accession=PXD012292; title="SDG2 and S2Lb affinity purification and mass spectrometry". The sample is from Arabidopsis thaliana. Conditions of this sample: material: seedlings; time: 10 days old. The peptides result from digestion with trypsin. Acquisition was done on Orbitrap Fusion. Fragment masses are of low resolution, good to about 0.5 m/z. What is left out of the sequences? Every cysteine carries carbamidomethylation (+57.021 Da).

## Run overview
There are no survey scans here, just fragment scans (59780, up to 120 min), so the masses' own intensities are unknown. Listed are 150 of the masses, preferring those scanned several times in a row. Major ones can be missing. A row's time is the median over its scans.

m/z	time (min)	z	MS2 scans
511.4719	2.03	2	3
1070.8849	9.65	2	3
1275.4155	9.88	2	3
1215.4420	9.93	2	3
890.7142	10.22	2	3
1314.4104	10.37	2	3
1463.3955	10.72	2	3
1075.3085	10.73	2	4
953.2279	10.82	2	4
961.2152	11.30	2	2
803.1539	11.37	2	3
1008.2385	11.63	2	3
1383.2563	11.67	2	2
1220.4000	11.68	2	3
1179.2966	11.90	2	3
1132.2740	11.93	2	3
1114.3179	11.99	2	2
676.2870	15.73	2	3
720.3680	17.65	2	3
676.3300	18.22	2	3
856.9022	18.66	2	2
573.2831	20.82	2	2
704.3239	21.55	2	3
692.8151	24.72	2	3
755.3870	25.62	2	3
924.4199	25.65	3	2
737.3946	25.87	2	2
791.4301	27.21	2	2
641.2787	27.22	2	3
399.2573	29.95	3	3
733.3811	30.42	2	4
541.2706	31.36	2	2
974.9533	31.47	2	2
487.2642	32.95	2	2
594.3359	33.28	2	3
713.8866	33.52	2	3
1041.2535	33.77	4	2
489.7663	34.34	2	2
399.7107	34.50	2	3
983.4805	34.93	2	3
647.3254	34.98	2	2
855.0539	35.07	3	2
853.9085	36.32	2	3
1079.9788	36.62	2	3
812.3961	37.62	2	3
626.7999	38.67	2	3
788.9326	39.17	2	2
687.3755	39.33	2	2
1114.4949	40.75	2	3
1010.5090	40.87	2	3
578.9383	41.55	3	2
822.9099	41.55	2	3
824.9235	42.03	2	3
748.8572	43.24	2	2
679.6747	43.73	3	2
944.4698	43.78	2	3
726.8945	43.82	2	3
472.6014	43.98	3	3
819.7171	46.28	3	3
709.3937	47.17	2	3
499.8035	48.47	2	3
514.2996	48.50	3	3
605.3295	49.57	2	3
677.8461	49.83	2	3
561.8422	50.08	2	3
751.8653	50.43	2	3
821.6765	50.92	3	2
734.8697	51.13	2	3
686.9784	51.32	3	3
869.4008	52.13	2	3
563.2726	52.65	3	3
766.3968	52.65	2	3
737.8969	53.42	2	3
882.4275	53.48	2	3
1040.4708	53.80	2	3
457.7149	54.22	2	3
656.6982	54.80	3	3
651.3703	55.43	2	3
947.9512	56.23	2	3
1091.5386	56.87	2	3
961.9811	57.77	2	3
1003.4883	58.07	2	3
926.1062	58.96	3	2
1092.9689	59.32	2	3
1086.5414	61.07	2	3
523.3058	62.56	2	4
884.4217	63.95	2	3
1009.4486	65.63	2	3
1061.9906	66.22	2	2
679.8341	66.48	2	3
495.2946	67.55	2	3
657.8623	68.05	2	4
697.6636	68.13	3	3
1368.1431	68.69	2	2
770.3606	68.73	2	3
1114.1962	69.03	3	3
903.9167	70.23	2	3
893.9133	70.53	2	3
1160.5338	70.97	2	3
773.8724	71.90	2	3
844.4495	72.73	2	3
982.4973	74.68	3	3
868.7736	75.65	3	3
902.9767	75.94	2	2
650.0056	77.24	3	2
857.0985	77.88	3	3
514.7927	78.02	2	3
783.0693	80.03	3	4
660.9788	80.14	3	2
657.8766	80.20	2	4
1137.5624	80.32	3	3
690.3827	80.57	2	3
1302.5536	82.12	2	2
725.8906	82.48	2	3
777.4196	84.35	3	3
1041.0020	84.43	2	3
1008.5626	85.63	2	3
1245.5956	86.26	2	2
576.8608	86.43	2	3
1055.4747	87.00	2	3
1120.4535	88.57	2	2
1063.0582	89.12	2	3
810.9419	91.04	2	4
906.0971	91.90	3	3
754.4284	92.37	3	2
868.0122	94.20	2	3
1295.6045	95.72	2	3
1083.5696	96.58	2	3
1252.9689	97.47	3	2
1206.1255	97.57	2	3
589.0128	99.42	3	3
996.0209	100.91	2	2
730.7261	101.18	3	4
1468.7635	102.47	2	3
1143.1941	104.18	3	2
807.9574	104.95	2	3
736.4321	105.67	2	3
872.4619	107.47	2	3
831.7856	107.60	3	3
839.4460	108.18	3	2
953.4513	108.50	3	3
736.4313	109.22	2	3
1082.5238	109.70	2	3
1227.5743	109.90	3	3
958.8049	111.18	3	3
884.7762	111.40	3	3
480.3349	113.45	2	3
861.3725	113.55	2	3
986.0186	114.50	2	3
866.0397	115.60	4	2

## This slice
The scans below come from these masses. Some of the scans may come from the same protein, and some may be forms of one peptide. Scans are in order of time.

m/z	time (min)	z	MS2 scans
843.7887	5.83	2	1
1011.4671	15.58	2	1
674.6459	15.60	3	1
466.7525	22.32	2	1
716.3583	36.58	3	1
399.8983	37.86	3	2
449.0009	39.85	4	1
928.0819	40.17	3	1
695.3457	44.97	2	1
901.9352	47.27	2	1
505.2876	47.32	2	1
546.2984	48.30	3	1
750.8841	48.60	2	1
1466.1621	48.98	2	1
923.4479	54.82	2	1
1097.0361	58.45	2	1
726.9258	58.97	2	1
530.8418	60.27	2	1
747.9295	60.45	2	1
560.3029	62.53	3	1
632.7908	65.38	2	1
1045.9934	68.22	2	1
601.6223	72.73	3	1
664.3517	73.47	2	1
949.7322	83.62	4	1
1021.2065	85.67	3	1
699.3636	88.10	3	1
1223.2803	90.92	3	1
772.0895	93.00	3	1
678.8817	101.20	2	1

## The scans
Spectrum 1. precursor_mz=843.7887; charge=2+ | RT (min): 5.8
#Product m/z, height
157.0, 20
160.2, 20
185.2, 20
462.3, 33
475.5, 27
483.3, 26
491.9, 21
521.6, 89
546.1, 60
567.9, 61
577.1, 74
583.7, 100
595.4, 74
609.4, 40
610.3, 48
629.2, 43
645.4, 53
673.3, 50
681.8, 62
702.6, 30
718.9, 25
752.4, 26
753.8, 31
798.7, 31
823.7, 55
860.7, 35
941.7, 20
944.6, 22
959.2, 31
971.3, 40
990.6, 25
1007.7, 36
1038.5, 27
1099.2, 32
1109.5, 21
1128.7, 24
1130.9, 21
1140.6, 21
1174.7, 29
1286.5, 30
Peak annotations: -
Possible identities: unknown

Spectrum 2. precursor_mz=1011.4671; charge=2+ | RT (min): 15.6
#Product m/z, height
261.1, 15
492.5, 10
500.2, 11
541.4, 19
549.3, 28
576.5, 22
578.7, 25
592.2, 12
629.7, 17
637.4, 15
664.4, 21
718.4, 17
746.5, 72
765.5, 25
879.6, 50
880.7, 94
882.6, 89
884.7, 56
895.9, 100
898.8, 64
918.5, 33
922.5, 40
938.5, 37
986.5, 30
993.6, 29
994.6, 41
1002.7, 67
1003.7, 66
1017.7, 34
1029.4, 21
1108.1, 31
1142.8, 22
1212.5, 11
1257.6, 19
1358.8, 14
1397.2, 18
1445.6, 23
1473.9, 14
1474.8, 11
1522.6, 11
Peak annotations:
880.7	b7
1002.7	precursor-H2O++
938.5	b15++
993.6	b8
549.3	y4
765.5	b6
664.4	y5
1029.4	y8
1257.6	y10
629.7	y10++
637.4	b5
261.1	y2
1358.8	b11
1473.9	b12
500.2	b4
1474.8	b12 13C
1522.6	y12
Possible identities:
1. IKEEHKDLSYDDQCNK (confidence 99%)
Source protein: Beta carbonic anhydrase 4 (BCA4, Q94CE4)

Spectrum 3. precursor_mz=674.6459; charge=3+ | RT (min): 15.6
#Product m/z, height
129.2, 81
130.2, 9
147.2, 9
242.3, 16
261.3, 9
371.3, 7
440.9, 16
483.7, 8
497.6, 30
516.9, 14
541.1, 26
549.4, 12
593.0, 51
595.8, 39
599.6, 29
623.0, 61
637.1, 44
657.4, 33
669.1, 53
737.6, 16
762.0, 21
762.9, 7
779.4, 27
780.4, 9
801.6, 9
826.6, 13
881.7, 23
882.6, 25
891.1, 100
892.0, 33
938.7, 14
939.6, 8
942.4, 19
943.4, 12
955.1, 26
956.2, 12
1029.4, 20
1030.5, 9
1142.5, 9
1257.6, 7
The same neutral mass as scan 2, at another charge and at about the same time. Shared peaks include that scan's b15++, y2, y4, y8 and y10.
Peak annotations:
891.1	y14++
129.2	y1-H2O
669.1	precursor-H2O+++
637.1	y15+++
497.6	b8++
779.4	y6
541.1	b9++
955.1	y15++
881.7	b14++
762.0	y12++
1029.4	y8
942.4	y7
440.9	b7++
242.3	b2
737.6	b12++
938.7	b15++
826.6	y13++
549.4	y4
943.4	y7 13C
801.6	b13++
261.3	y2
1030.5	y8 13C
1142.5	y9
147.2	y1
780.4	y6 13C
371.3	b3
1257.6	y10
Possible identities:
1. IKEEHKDLSYDDQCNK (confidence 99%)
Source protein: Beta carbonic anhydrase 4 (BCA4, Q94CE4)

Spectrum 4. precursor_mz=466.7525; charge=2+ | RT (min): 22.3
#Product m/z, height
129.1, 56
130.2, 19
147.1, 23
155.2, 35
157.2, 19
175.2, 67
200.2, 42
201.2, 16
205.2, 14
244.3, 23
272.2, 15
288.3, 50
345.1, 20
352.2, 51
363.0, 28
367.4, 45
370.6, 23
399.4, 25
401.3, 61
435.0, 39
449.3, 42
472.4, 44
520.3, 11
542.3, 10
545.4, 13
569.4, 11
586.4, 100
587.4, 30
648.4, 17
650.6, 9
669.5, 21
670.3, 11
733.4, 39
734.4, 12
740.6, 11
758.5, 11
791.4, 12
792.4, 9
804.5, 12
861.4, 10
Peak annotations:
586.4	y5
175.2	y1
401.3	y3
129.1	b2
288.3	y2
367.4	y6++
472.4	y4
200.2	b3
733.4	y6
587.4	y5 13C
157.2	y1-H2O
734.4	y6 13C
804.5	y7
569.4	y5-NH3
758.5	b8
861.4	y8
Possible identities:
1. AGAM(+15.99)NALIR (confidence 85%)
2. AGAM(+15.99)NALLR (confidence 15%)
I/L variants: identical fragment masses.
Source protein: Cellulose synthase A catalytic subunit 1 [UDP-forming] (CESA1, O48946) (or a close relative)

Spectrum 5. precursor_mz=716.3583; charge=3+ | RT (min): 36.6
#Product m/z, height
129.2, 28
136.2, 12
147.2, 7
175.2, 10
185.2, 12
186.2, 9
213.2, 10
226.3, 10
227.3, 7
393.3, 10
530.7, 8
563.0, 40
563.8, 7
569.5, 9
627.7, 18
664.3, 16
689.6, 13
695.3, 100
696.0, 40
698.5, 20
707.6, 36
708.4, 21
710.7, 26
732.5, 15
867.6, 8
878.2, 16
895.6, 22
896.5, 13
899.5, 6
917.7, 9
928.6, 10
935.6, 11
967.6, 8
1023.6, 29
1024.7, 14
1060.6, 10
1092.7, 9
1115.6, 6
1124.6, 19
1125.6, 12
Peak annotations:
563.0	y9++
1023.6	b8
129.2	a1
710.7	precursor-H2O+++
895.6	b7
1124.6	y9
878.2	b14++
732.5	b6
1024.7	b8 13C
896.5	b7 13C
689.6	b11++
136.2	imm Y
1125.6	y9 13C
393.3	y3
175.2	y1
569.5	b5
867.6	a7
899.5	y7
Possible identities:
1. RVEAIYYKPQEVYDAM(+15.99)R (confidence 99%)
Source protein: Eukaryotic translation initiation factor 3 subunit C (TIF3C1, O49160)

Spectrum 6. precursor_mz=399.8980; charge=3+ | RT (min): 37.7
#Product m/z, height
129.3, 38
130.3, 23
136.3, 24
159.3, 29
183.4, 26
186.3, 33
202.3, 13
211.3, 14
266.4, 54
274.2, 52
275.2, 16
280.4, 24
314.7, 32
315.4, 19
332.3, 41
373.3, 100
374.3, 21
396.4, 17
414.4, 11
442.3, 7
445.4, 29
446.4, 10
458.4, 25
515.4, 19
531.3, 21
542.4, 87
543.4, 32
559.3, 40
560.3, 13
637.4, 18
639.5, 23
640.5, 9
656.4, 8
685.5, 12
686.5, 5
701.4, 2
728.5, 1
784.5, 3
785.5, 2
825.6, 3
Peak annotations: -
Possible identities: unassigned

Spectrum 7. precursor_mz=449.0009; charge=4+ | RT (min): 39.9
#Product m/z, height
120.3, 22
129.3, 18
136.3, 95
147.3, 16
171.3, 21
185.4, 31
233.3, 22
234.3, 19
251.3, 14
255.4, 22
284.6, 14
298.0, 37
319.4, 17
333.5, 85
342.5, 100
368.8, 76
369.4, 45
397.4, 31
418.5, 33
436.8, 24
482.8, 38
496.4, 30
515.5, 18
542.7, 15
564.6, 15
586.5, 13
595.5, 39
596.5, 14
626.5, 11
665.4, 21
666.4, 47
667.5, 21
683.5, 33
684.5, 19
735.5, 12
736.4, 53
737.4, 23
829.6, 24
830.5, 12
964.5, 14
Peak annotations:
136.3	imm Y
333.5	b7++
368.8	b8++
736.4	b8
666.4	y6
595.5	y5
482.8	b10++
418.5	b9++
397.4	y3
496.4	y4
829.6	y7
737.4	b8 13C
667.5	y6 13C
665.4	b7
147.3	y1
564.6	b11++
596.5	y5 13C
964.5	b10
830.5	y7 13C
Possible identities:
1. RHSGVGAAVEYAVVHLK (confidence 99%)
Source protein: Beta carbonic anhydrase 4 (BCA4, Q94CE4)

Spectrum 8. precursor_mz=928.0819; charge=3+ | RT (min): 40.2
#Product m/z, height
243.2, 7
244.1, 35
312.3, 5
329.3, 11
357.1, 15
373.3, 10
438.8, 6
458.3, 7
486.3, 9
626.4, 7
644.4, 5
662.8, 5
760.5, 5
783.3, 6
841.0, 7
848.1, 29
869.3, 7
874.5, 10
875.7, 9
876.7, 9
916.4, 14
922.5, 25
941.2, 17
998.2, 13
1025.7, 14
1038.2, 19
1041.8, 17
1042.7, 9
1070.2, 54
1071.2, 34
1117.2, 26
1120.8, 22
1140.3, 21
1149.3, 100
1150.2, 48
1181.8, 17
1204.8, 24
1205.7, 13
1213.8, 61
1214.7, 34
Peak annotations:
1149.3	y21++
1213.8	y22++
1070.2	y19++
244.1	b3
848.1	y14++
922.5	precursor-H2O+++
1204.8	y22-H2O++
1120.8	y20++
1140.3	y21-H2O++
1041.8	y18++
941.2	y16++
357.1	b4
998.2	y17++
329.3	a4
874.5	a10
486.3	b5
626.4	b7-H2O
458.3	a5
438.8	y7++
783.3	y13++
662.8	y11++
644.4	b7
Possible identities:
1. GGEIEGTGSNGEELQM(+15.99)ADDTRLPM(+15.99)SR (confidence 90%)
Source protein: Cellulose synthase A catalytic subunit 1 [UDP-forming] (CESA1, O48946)

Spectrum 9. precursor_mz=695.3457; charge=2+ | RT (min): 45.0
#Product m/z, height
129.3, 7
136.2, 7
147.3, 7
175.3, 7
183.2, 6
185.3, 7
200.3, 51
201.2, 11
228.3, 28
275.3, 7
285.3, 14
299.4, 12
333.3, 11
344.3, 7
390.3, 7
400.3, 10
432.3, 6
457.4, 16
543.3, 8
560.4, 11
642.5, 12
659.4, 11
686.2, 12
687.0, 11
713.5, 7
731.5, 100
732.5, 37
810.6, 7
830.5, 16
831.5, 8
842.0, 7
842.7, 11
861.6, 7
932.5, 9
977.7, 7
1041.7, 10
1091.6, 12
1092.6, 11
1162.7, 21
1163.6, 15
Peak annotations:
731.5	y6
200.3	a2
732.5	y6 13C
228.3	b2
1162.7	y10
830.5	y7
1163.6	y10 13C
1091.6	y9
299.4	b3
686.2	precursor-H2O++
659.4	b6
1092.6	y9 13C
560.4	b5
831.5	y7 13C
543.3	b5-NH3
129.3	y1-H2O
275.3	y2
977.7	y8
390.3	y3
147.3	y1
713.5	y6-H2O
Possible identities:
1. NIANM(+15.99)VPPFDQK (confidence 99%)
Source protein: Beta carbonic anhydrase 4 (BCA4, Q94CE4)

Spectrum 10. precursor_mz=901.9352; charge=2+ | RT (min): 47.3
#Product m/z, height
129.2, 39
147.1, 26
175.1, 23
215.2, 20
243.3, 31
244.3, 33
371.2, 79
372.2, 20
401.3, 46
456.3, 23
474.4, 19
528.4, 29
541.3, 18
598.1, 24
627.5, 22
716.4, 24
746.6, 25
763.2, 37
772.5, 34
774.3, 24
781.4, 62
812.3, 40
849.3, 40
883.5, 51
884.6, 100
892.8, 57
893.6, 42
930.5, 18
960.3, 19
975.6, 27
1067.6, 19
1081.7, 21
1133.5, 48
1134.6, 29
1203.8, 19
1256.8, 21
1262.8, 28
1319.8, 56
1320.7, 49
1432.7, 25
Peak annotations:
371.2	b3
892.8	precursor-H2O++
1319.8	y12
1320.7	y12 13C
1133.5	y10
812.3	y7
129.2	y1-H2O
243.3	b2
1134.6	y10 13C
528.4	y4
1262.8	y11
975.6	y8
147.1	y1
1432.7	y13
456.3	a4
627.5	y5
372.2	b3 13C
215.2	a2
541.3	b5
Possible identities:
1. LEQIGEGTYGQVYM(+15.99)AK (confidence 99%)
Source protein: Cyclin-dependent kinase C-1 (CDKC-1, Q9LFT8) (or a close relative)

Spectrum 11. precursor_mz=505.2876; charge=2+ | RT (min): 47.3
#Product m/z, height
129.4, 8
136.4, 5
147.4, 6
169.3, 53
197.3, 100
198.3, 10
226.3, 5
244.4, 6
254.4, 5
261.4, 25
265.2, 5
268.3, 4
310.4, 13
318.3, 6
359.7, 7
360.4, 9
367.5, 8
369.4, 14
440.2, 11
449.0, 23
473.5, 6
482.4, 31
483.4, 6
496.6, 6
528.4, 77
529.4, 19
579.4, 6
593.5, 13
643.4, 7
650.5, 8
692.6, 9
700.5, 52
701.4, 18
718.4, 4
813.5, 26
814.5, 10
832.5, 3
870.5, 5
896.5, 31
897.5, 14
Peak annotations:
197.3	b2
528.4	y5
169.3	a2
700.5	y7
482.4	b5
813.5	y8
261.4	y2
529.4	y5 13C
701.4	y7 13C
310.4	b3
814.5	y8 13C
360.4	y3
129.4	y1-H2O
367.5	b4
650.5	b7
643.4	y6
483.4	b5 13C
244.4	y2-NH3
147.4	y1
579.4	b6
496.6	precursor-H2O++
870.5	y9
Possible identities:
1. (+26.02)-IGLGDPAVNK (confidence 85%)
2. something else (confidence 15%)
Source protein: Bifunctional inhibitor/plant lipid transfer protein/seed storage helical domain-containing protein (AN1_LOCUS7698, A0A654ESF6)

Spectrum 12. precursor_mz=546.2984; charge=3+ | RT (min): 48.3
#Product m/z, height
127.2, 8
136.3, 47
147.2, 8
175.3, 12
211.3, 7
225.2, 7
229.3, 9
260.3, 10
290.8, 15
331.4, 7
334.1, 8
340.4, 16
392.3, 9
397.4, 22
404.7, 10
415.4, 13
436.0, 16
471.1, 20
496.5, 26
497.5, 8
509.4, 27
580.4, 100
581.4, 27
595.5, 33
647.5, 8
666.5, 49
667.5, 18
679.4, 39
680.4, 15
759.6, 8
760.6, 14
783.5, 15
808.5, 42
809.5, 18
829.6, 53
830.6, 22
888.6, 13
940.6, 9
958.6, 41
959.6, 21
Against scan 7, this peptide measures about 156.10 Da lighter. Shared peaks include scan 7's y1, y3, y4, y5, y6 and y7. Shifted by that mass, divided by the ion's charge: scan 7's b7 to 509.4 (b6 here), b8 to 580.4 (b7 here), b8++ to 290.8 (b7++ here), b9++ to 340.4 (b8++ here), b10 to 808.5 (b9 here).
Peak annotations:
580.4	b7
829.6	y7
666.5	y6
136.3	imm Y
808.5	b9
958.6	y8
679.4	b8
595.5	y5
509.4	b6
581.4	b7 13C
496.5	y4
830.6	y7 13C
397.4	y3
959.6	y8 13C
809.5	b9 13C
667.5	y6 13C
340.4	b8++
290.8	b7++
680.4	b8 13C
415.4	y7++
404.7	b9++
260.3	y2
940.6	y8-H2O
334.1	y6++
497.5	y4 13C
147.2	y1
331.4	b8-H2O++
225.2	b2
Possible identities:
1. HSGVGAAVEYAVVHLK (confidence 99%)
Source protein: Beta carbonic anhydrase 4 (BCA4, Q94CE4)

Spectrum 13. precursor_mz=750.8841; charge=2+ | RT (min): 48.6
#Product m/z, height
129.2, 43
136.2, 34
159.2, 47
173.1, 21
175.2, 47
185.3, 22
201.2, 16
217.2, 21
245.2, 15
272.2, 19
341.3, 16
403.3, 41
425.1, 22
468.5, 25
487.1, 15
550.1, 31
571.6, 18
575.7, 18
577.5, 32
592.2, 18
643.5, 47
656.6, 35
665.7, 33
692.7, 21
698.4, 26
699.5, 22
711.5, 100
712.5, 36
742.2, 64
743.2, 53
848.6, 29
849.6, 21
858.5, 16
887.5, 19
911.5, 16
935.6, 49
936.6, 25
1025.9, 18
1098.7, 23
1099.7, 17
Peak annotations:
711.5	y6
742.2	precursor-H2O++
935.6	y8
159.2	imm W
175.2	y1
403.3	b3
712.5	y6 13C
136.2	imm Y
550.1	y9++
848.6	y7
698.4	y11-H2O++
468.5	y8++
936.6	y8 13C
1098.7	y9
425.1	y7++
217.2	b2
887.5	b7
1099.7	y9 13C
Possible identities:
1. SEWYSHPNLLVR (confidence 99%)
Source protein: Translation initiation factor eIF2B subunit epsilon (At2g34970, O64760)

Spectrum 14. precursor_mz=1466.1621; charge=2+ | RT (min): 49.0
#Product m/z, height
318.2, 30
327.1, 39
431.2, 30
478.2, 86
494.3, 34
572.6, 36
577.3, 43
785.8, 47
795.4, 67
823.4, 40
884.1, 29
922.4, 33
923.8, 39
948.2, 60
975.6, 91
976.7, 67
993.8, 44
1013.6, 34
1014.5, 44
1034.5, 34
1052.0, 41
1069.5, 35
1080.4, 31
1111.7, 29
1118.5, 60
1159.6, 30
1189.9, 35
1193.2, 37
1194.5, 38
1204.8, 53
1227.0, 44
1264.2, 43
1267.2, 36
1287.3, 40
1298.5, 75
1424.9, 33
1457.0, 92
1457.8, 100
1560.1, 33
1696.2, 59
Peak annotations:
1457.0	precursor-H2O++
478.2	b4
795.4	y7
577.3	b5
923.8	y8
1111.7	y10
Possible identities:
1. YSNIVVDDTVEPDENETSKPTDYDGK picked at isotope +1 (confidence 60%)
2. something else (confidence 40%)
Source protein: Eukaryotic translation initiation factor 3 subunit C (TIF3C1, O49160), if the peptide is right

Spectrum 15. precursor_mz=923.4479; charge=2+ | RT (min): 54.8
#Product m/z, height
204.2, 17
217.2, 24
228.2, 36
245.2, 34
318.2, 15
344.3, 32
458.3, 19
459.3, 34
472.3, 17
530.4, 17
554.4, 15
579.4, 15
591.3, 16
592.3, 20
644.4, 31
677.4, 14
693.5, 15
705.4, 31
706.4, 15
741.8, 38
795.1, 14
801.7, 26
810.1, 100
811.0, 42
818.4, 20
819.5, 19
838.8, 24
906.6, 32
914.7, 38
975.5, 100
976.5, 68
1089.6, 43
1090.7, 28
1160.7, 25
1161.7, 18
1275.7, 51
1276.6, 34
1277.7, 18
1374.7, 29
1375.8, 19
Peak annotations:
810.1	y15++
975.5	y9
976.5	y9 13C
1275.7	y12
1089.6	y10
914.7	precursor-H2O++
228.2	b2
1276.6	y12 13C
1374.7	y13
1090.7	y10 13C
1160.7	y11
1375.8	y13 13C
1161.7	y11 13C
472.3	b4
204.2	y2
554.4	b5-NH3
318.2	y3
693.5	y6
579.4	y5
Possible identities:
1. INPFVDANPNANNFNGK (confidence 99%)
Source protein: Cellulose synthase A catalytic subunit 1 [UDP-forming] (CESA1, O48946)

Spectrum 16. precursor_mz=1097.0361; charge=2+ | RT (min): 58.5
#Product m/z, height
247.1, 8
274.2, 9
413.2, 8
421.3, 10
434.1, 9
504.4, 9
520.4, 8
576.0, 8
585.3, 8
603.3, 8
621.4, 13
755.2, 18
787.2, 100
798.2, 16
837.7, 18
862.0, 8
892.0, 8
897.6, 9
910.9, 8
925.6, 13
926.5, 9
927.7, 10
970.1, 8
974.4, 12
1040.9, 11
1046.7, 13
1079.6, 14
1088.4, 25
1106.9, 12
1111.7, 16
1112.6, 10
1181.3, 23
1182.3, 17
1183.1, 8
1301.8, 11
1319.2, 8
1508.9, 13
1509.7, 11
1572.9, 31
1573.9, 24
Peak annotations:
787.2	y14++
1572.9	y14
1088.4	precursor-H2O++
1573.9	y14 13C
837.7	y15++
1046.7	y9
621.4	b6
925.6	b9-H2O
421.3	b4
274.2	b3
520.4	b5
603.3	b6-H2O
Possible identities:
1. SSVFVTPPQGM(+15.99)PVSQSWSQK (confidence 90%)
Source protein: Coatomer subunit alpha-1 (At1g62020, Q94A40)

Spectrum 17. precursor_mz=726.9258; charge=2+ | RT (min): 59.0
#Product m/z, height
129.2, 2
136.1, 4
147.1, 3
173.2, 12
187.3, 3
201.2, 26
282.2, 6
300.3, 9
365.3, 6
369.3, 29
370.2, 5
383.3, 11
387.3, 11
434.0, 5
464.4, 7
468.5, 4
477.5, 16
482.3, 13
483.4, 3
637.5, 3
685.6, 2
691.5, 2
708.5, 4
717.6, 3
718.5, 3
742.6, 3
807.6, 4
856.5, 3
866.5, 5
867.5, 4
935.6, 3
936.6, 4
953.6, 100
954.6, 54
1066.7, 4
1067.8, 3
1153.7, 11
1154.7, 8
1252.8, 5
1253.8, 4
Peak annotations:
953.6	y10
954.6	y10 13C
369.3	b4-H2O
201.2	b2
477.5	y10++
482.3	b5-H2O
173.2	a2
387.3	b4
1153.7	y12
300.3	b3
1154.7	y12 13C
282.2	b3-H2O
1252.8	y13
936.6	y10-NH3
1253.8	y13 13C
1066.7	y11
742.6	y8
147.1	y1
1067.8	y11 13C
856.5	y9
129.2	y1-H2O
685.6	y7
Possible identities:
1. TVVSIPNGPSALAVK (confidence 99%)
Source protein: Fructose-bisphosphate aldolase 2, chloroplastic (FBA2, Q944G9) (or a close relative)

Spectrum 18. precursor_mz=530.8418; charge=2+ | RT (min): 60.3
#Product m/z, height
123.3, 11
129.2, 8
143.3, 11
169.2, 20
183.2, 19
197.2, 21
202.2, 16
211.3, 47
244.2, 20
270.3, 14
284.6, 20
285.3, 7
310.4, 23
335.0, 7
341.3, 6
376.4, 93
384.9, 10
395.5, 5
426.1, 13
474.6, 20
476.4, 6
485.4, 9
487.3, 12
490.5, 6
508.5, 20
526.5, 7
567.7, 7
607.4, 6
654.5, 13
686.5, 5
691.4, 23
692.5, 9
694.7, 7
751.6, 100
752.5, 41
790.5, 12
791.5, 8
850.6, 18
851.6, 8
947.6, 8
Peak annotations:
751.6	y7
376.4	y7++
211.3	b2
752.5	y7 13C
310.4	b3
244.2	y2
474.6	y9++
183.2	a2
850.6	y8
270.3	y5-H2O++
654.5	y6
426.1	y8++
851.6	y8 13C
947.6	y9
129.2	y1-H2O
476.4	a5
686.5	b7-H2O
Possible identities:
1. LPVPPVTIPK (confidence 99%)
Source protein: Bifunctional inhibitor/plant lipid transfer protein/seed storage helical domain-containing protein (AN1_LOCUS7698, A0A654ESF6)

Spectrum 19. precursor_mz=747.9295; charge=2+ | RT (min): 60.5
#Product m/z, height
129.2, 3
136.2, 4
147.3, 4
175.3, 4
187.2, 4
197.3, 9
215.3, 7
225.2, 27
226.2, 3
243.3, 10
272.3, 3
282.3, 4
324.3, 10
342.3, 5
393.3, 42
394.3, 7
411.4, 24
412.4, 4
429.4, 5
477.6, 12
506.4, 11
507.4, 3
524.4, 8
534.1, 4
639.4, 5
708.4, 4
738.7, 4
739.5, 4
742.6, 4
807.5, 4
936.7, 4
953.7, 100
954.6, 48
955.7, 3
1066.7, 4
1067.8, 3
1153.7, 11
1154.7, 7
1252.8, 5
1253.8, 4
Against scan 17, the neutral mass is about 42.01 Da heavier. Recurring here: that scan's y1, y8, y10, y10++, y11, y12 and y13. Moved by the same mass: scan 17's b2 to 243.3, b3 to 342.3, b4 to 429.4.
Peak annotations:
953.7	y10
954.6	y10 13C
225.2	b2-H2O
411.4	b4-H2O
477.6	y10++
1153.7	y12
324.3	b3-H2O
243.3	b2
524.4	b5-H2O
215.3	a2
1154.7	y12 13C
1252.8	y13
342.3	b3
429.4	b4
639.4	b6
936.7	y10-NH3
742.6	y8
1253.8	y13 13C
1066.7	y11
534.1	y11++
147.3	y1
129.2	y1-H2O
Possible identities:
1. (+42.01)-TVVSIPNGPSALAVK (confidence 80%)
2. something else (confidence 20%)
Source protein: Fructose-bisphosphate aldolase 2, chloroplastic (FBA2, Q944G9) (or a close relative), if the peptide is right

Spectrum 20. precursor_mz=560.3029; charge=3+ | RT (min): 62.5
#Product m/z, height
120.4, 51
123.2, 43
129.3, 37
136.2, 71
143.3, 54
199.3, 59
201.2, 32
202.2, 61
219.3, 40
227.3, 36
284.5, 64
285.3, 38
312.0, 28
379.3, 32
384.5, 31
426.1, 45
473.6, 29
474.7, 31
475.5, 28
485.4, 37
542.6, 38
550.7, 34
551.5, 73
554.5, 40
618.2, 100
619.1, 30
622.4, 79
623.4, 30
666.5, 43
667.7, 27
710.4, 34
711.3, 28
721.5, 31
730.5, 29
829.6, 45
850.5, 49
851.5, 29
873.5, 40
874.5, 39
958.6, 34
Compared with scan 12, this peptide measures about 42.01 Da heavier. Recurring here: that scan's y6, y7 and y8. Shifted by that mass, divided by the ion's charge: scan 12's b7 to 622.4, b7++ to 312.0, b8 to 721.5, b9 to 850.5, b9++ to 426.1.
Peak annotations:
622.4	b7
136.2	imm Y
850.5	b9
829.6	y7
426.1	b9++
666.5	y6
554.5	precursor-H2O+++
958.6	y8
710.4	b14++
379.3	y3-H2O
721.5	b8
623.4	b7 13C
851.5	b9 13C
312.0	b7++
Possible identities:
1. (+42.01)-HSGVGAAVEYAVVHLK (confidence 50%)
2. something else (confidence 50%)
Source protein: Beta carbonic anhydrase 4 (BCA4, Q94CE4), if the peptide is right

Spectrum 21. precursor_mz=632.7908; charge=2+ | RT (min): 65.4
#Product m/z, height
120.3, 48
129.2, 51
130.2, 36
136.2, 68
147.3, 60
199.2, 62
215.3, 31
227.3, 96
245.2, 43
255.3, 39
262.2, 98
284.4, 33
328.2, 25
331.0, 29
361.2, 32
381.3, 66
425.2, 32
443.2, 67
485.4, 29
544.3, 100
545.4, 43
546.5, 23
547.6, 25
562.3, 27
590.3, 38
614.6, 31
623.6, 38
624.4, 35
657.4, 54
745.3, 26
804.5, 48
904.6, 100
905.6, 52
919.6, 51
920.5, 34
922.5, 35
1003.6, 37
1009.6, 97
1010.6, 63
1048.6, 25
Peak annotations:
544.3	y4
136.2	imm Y
443.2	b4-H2O
381.3	y3
199.2	b2-H2O
147.3	y1
657.4	y5
919.6	y7
129.2	y1-H2O
804.5	y6
120.3	imm F
545.4	y4 13C
623.6	precursor-H2O++
590.3	b5-H2O
920.5	y7 13C
1048.6	y8
328.2	b3-H2O
Possible identities:
1. ESEDFLYSFK (confidence 99%)
Source protein: RBR-type E3 ubiquitin transferase (C24_LOCUS3191, A0A5S9WKT1)

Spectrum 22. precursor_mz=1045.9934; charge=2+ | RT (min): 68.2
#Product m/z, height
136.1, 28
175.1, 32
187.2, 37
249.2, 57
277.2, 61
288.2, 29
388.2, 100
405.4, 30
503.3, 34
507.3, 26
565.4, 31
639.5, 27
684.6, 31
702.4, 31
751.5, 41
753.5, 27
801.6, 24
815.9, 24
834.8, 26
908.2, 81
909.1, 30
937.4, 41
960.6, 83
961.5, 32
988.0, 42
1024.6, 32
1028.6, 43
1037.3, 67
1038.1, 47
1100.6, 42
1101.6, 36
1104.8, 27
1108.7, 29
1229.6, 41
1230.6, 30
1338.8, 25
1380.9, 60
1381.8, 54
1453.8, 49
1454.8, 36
Peak annotations:
388.2	y4
908.2	y16++
1037.3	precursor-H2O++
277.2	b2
249.2	a2
1453.8	y13
187.2	y2-NH3
1454.8	y13 13C
503.3	y5
702.4	y7
1108.7	y10
753.5	b6
834.8	y15++
507.3	b4-H2O
1338.8	y12
801.6	y8
Possible identities:
1. YIFTIDDDCFVAKDPSGK (confidence 99%)
Source protein: UDP-arabinopyranose mutase 1 (RGP1, Q9SRT9) (or a close relative)

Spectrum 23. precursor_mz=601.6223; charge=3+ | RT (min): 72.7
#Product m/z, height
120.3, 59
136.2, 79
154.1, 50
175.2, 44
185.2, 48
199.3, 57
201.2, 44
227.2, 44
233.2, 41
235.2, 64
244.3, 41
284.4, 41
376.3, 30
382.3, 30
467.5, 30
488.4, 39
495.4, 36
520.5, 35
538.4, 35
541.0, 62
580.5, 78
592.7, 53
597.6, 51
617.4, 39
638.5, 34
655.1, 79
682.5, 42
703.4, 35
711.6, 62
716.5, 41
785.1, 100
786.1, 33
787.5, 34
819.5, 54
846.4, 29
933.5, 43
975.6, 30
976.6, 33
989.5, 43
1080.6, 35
Peak annotations:
785.1	y13++
655.1	y11++
136.2	imm Y
235.2	b2
541.0	y9++
711.6	y12++
120.3	imm F
819.5	y7
597.6	y10++
175.2	y1
933.5	y8
495.4	b4
538.4	y4
1080.6	y9
382.3	b3
467.5	y8++
Possible identities:
1. SM(+15.99)FLDLFNGSHSYLR (confidence 99%)
Source protein: Coatomer subunit alpha-1 (At1g62020, Q94A40)

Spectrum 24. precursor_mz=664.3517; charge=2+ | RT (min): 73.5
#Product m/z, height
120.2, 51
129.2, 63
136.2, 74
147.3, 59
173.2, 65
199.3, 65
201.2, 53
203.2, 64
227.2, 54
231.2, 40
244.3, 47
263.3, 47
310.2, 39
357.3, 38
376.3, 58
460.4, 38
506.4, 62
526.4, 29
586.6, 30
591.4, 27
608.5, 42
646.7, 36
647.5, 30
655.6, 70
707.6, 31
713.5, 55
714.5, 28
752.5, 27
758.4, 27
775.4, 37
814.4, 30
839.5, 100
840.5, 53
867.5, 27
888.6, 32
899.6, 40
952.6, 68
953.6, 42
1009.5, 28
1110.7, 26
Peak annotations:
839.5	y7
136.2	imm Y
655.6	precursor-H2O++
952.6	y8
129.2	y1-H2O
506.4	y4
147.3	y1
376.3	b3
840.5	y7 13C
263.3	b2
953.6	y8 13C
310.2	y2
752.5	y6
Possible identities:
1. FDIISM(+15.99)VPVYK (confidence 99%)
Source protein: Protein REDUCED CHLOROPLAST COVERAGE 2 (REC2, F4JKH6)

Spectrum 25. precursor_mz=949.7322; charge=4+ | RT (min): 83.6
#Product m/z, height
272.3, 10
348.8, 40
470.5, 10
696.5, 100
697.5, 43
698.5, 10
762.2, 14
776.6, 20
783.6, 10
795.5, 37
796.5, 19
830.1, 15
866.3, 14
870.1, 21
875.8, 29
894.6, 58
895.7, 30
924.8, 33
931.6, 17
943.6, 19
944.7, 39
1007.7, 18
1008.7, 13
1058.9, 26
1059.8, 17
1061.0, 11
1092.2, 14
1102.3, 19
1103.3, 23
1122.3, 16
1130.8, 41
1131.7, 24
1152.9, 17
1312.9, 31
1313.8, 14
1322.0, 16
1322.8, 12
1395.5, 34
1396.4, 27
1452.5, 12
Peak annotations:
696.5	y6
894.6	y8
697.5	y6 13C
1130.8	b20++
348.8	y6++
795.5	y7
1395.5	b25++
1312.9	b24-H2O++
895.7	y8 13C
1058.9	b18++
796.5	y7 13C
1102.3	b19++
1007.7	y9
1322.0	b24++
830.1	b14++
1008.7	y9 13C
470.5	y4
783.6	b7
272.3	y2
Possible identities:
1. KLAELVEEEEETEEAKEESGPPTSFIVVPEVVPR (confidence 90%)
Source protein: Eukaryotic translation initiation factor 3 subunit C (TIF3C1, O49160)

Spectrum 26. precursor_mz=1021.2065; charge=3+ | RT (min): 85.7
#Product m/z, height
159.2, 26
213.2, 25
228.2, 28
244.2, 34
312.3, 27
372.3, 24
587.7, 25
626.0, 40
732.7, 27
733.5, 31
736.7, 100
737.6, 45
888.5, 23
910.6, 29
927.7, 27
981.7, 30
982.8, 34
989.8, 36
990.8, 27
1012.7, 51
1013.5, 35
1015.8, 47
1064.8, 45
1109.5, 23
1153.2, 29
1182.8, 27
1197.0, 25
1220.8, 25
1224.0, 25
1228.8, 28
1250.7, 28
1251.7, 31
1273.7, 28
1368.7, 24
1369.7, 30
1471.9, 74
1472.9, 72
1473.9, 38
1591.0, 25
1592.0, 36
Peak annotations: -
Possible identities: not identified

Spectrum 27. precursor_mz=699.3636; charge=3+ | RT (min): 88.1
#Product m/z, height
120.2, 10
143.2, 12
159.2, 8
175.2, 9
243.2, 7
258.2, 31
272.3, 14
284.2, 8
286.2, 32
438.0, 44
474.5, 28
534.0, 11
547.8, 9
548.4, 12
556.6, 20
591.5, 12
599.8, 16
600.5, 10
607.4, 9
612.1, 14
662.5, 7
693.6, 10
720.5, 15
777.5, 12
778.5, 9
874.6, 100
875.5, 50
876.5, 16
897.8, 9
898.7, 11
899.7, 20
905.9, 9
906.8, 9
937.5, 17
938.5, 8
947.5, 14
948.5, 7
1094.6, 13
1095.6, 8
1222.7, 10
Peak annotations:
874.6	y8
875.5	y8 13C
438.0	y8++
286.2	b2
258.2	a2
474.5	b8++
720.5	y6 or b6
612.1	b10++
947.5	b8
1094.6	b9
777.5	y7
591.5	y5
693.6	precursor-H2O+++
120.2	imm F
1222.7	b10
905.9	y16++
547.8	b9++
607.4	b5
175.2	y1
1095.6	b9 13C
948.5	b8 13C
Possible identities:
1. (+26.02)-VCPSHILNFQPGEAFVVR (confidence 85%)
2. something else (confidence 15%)
Source protein: Beta carbonic anhydrase 4 (BCA4, Q94CE4)

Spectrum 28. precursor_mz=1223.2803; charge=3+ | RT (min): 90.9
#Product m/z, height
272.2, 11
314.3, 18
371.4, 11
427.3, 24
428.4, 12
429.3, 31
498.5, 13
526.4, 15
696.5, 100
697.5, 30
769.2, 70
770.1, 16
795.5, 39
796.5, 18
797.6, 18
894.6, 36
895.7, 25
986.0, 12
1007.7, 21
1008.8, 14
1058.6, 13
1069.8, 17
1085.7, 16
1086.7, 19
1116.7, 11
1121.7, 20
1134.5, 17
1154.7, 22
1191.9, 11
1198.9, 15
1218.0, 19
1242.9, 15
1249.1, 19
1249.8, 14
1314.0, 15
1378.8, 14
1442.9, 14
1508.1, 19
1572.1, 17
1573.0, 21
Against scan 25, this peptide measures about 128.08 Da lighter. Recurring here: that scan's y2, y6, y7, y8 and y9.
Peak annotations:
696.5	y6
769.2	y14++
795.5	y7
894.6	y8
697.5	y6 13C
895.7	y8 13C
427.3	b4
1154.7	y10
1007.7	y9
796.5	y7 13C
314.3	b3
1134.5	y21++
1069.8	y20++
1572.1	y28++
1198.9	y22++
1314.0	y24++
526.4	b5
1442.9	y26++
1008.8	y9 13C
498.5	a5
272.2	y2
371.4	y3
Possible identities:
1. LAELVEEEEETEEAKEESGPPTSFIVVPEVVPR (confidence 99%)
Source protein: Eukaryotic translation initiation factor 3 subunit C (TIF3C1, O49160)

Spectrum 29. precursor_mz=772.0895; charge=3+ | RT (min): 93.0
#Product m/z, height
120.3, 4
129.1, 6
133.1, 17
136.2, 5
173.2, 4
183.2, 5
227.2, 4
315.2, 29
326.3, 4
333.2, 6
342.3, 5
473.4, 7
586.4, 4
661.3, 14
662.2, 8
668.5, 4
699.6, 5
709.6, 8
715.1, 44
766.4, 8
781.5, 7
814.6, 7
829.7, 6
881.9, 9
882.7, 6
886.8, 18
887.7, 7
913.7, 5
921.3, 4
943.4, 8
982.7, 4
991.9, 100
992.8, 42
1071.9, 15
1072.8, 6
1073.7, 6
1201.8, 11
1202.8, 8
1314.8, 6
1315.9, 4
Peak annotations:
991.9	y19++
715.1	y20+++
315.2	b3-H2O
886.8	y17++
1071.9	y20++
1201.8	y12
943.4	y18++
766.4	precursor-H2O+++
1202.8	y12 13C
814.6	y8
473.4	y5
333.2	b3
129.1	y1-H2O
1314.8	y13
699.6	y7
913.7	y9
342.3	y3-NH3
173.2	b2
586.4	y6
1315.9	y13 13C
Possible identities:
1. ATCPIDTLKLGACVDLLGGLVK (confidence 99%)
Source protein: Bifunctional inhibitor/plant lipid transfer protein/seed storage helical domain-containing protein (AN1_LOCUS7698, A0A654ESF6)

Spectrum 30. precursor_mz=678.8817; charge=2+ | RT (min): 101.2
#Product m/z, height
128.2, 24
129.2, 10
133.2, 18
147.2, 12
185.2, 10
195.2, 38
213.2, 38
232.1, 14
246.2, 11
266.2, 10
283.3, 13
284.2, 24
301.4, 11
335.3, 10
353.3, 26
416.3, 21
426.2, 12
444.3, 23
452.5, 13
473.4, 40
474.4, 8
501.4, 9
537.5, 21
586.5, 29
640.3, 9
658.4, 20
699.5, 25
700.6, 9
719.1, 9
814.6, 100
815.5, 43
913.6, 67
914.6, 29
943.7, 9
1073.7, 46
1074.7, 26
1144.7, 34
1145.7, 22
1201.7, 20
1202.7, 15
Compared with scan 29, the neutral mass is about 957.50 Da lighter. The peaks in common include that scan's y5, y6, y7, y8, y9 and y12.
Peak annotations:
814.6	y8
913.6	y9
1073.7	y10
815.5	y8 13C
473.4	y5
213.2	b2
195.2	b2-H2O
1144.7	y11
586.5	y6
914.6	y9 13C
1074.7	y10 13C
699.5	y7
128.2	a1
284.2	b3
444.3	b4
1145.7	y11 13C
416.3	y4 or a4
537.5	y10++
1201.7	y12
658.4	b6
1202.7	y12 13C
426.2	b4-H2O
147.2	y1
246.2	y2
266.2	b3-H2O
185.2	a2
640.3	b6-H2O
700.6	y7 13C
474.4	y5 13C
Possible identities:
1. (+42.01)-LGACVDLLGGLVK (confidence 75%)
2. something else (confidence 25%)
Source protein: Bifunctional inhibitor/plant lipid transfer protein/seed storage helical domain-containing protein (AN1_LOCUS7698, A0A654ESF6), if the peptide is right

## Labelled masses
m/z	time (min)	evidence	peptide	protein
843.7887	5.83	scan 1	unlabelled	-
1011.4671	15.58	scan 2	IKEEHKDLSYDDQCNK	BCA4
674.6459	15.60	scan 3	IKEEHKDLSYDDQCNK	BCA4
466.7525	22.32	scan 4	AGAM(+15.99)NALIR	CESA1 (or a close relative)
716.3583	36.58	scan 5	RVEAIYYKPQEVYDAM(+15.99)R	TIF3C1
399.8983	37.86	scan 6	unlabelled	-
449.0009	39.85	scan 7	RHSGVGAAVEYAVVHLK	BCA4
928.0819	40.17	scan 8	GGEIEGTGSNGEELQM(+15.99)ADDTRLPM(+15.99)SR	CESA1
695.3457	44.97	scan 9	NIANM(+15.99)VPPFDQK	BCA4
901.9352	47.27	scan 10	LEQIGEGTYGQVYM(+15.99)AK	CDKC-1 (or a close relative)
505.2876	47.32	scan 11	(+26.02)-IGLGDPAVNK	Bifunctional inhibitor/plant lipid transfer protein/seed storage helical domain-containing protein (A0A654ESF6)
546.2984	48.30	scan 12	HSGVGAAVEYAVVHLK	BCA4
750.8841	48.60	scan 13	SEWYSHPNLLVR	Translation initiation factor eIF2B subunit epsilon (O64760)
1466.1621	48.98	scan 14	YSNIVVDDTVEPDENETSKPTDYDGK picked at isotope +1 (uncertain)	TIF3C1, if the peptide is right
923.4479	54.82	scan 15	INPFVDANPNANNFNGK	CESA1
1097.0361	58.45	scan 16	SSVFVTPPQGM(+15.99)PVSQSWSQK	At1g62020
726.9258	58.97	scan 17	TVVSIPNGPSALAVK	FBA2 (or a close relative)
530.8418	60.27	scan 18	LPVPPVTIPK	Bifunctional inhibitor/plant lipid transfer protein/seed storage helical domain-containing protein (A0A654ESF6)
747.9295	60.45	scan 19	(+42.01)-TVVSIPNGPSALAVK (uncertain)	FBA2 (or a close relative), if the peptide is right
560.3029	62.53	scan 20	(+42.01)-HSGVGAAVEYAVVHLK (uncertain)	BCA4, if the peptide is right
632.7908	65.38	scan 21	ESEDFLYSFK	RBR-type E3 ubiquitin transferase (A0A5S9WKT1)
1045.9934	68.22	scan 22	YIFTIDDDCFVAKDPSGK	RGP1 (or a close relative)
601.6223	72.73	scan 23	SM(+15.99)FLDLFNGSHSYLR	At1g62020
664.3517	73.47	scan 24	FDIISM(+15.99)VPVYK	REC2
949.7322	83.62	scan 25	KLAELVEEEEETEEAKEESGPPTSFIVVPEVVPR	TIF3C1
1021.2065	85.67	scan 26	unlabelled	-
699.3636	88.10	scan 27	(+26.02)-VCPSHILNFQPGEAFVVR	BCA4
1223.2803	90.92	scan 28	LAELVEEEEETEEAKEESGPPTSFIVVPEVVPR	TIF3C1
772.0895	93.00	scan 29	ATCPIDTLKLGACVDLLGGLVK	Bifunctional inhibitor/plant lipid transfer protein/seed storage helical domain-containing protein (A0A654ESF6)
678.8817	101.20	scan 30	(+42.01)-LGACVDLLGGLVK (uncertain)	Bifunctional inhibitor/plant lipid transfer protein/seed storage helical domain-containing protein (A0A654ESF6), if the peptide is right

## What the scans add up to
- Scans 2, 3, 7, 9, 12 and 27: 5 peptides of Beta carbonic anhydrase 4 (BCA4, Q94CE4). These scans cover residues 114-160 and 207-222 of its 280 residues. Scan 20 may belong here too.
- Scans 4, 8 and 15: 3 peptides of Cellulose synthase A catalytic subunit 1 [UDP-forming] (CESA1, O48946). These scans cover residues 237-262, 538-546 and 1061-1077 of its 1081 residues. 1 of the peptides could also come from a close relative.
- Scans 5, 25 and 28: 3 peptides of Eukaryotic translation initiation factor 3 subunit C (TIF3C1, O49160). These scans cover residues 418-468 of its 900 residues. Scan 14 may belong here too.
- Scans 11, 18 and 29: 3 peptides of Bifunctional inhibitor/plant lipid transfer protein/seed storage helical domain-containing protein (AN1_LOCUS7698, A0A654ESF6). These scans cover residues 76-85 and 206-237 of its 291 residues. Scan 30 may belong here too.
- Scans 16 and 23: 2 peptides of Coatomer subunit alpha-1 (At1g62020, Q94A40). These scans cover residues 898-917 and 951-965 of its 1216 residues.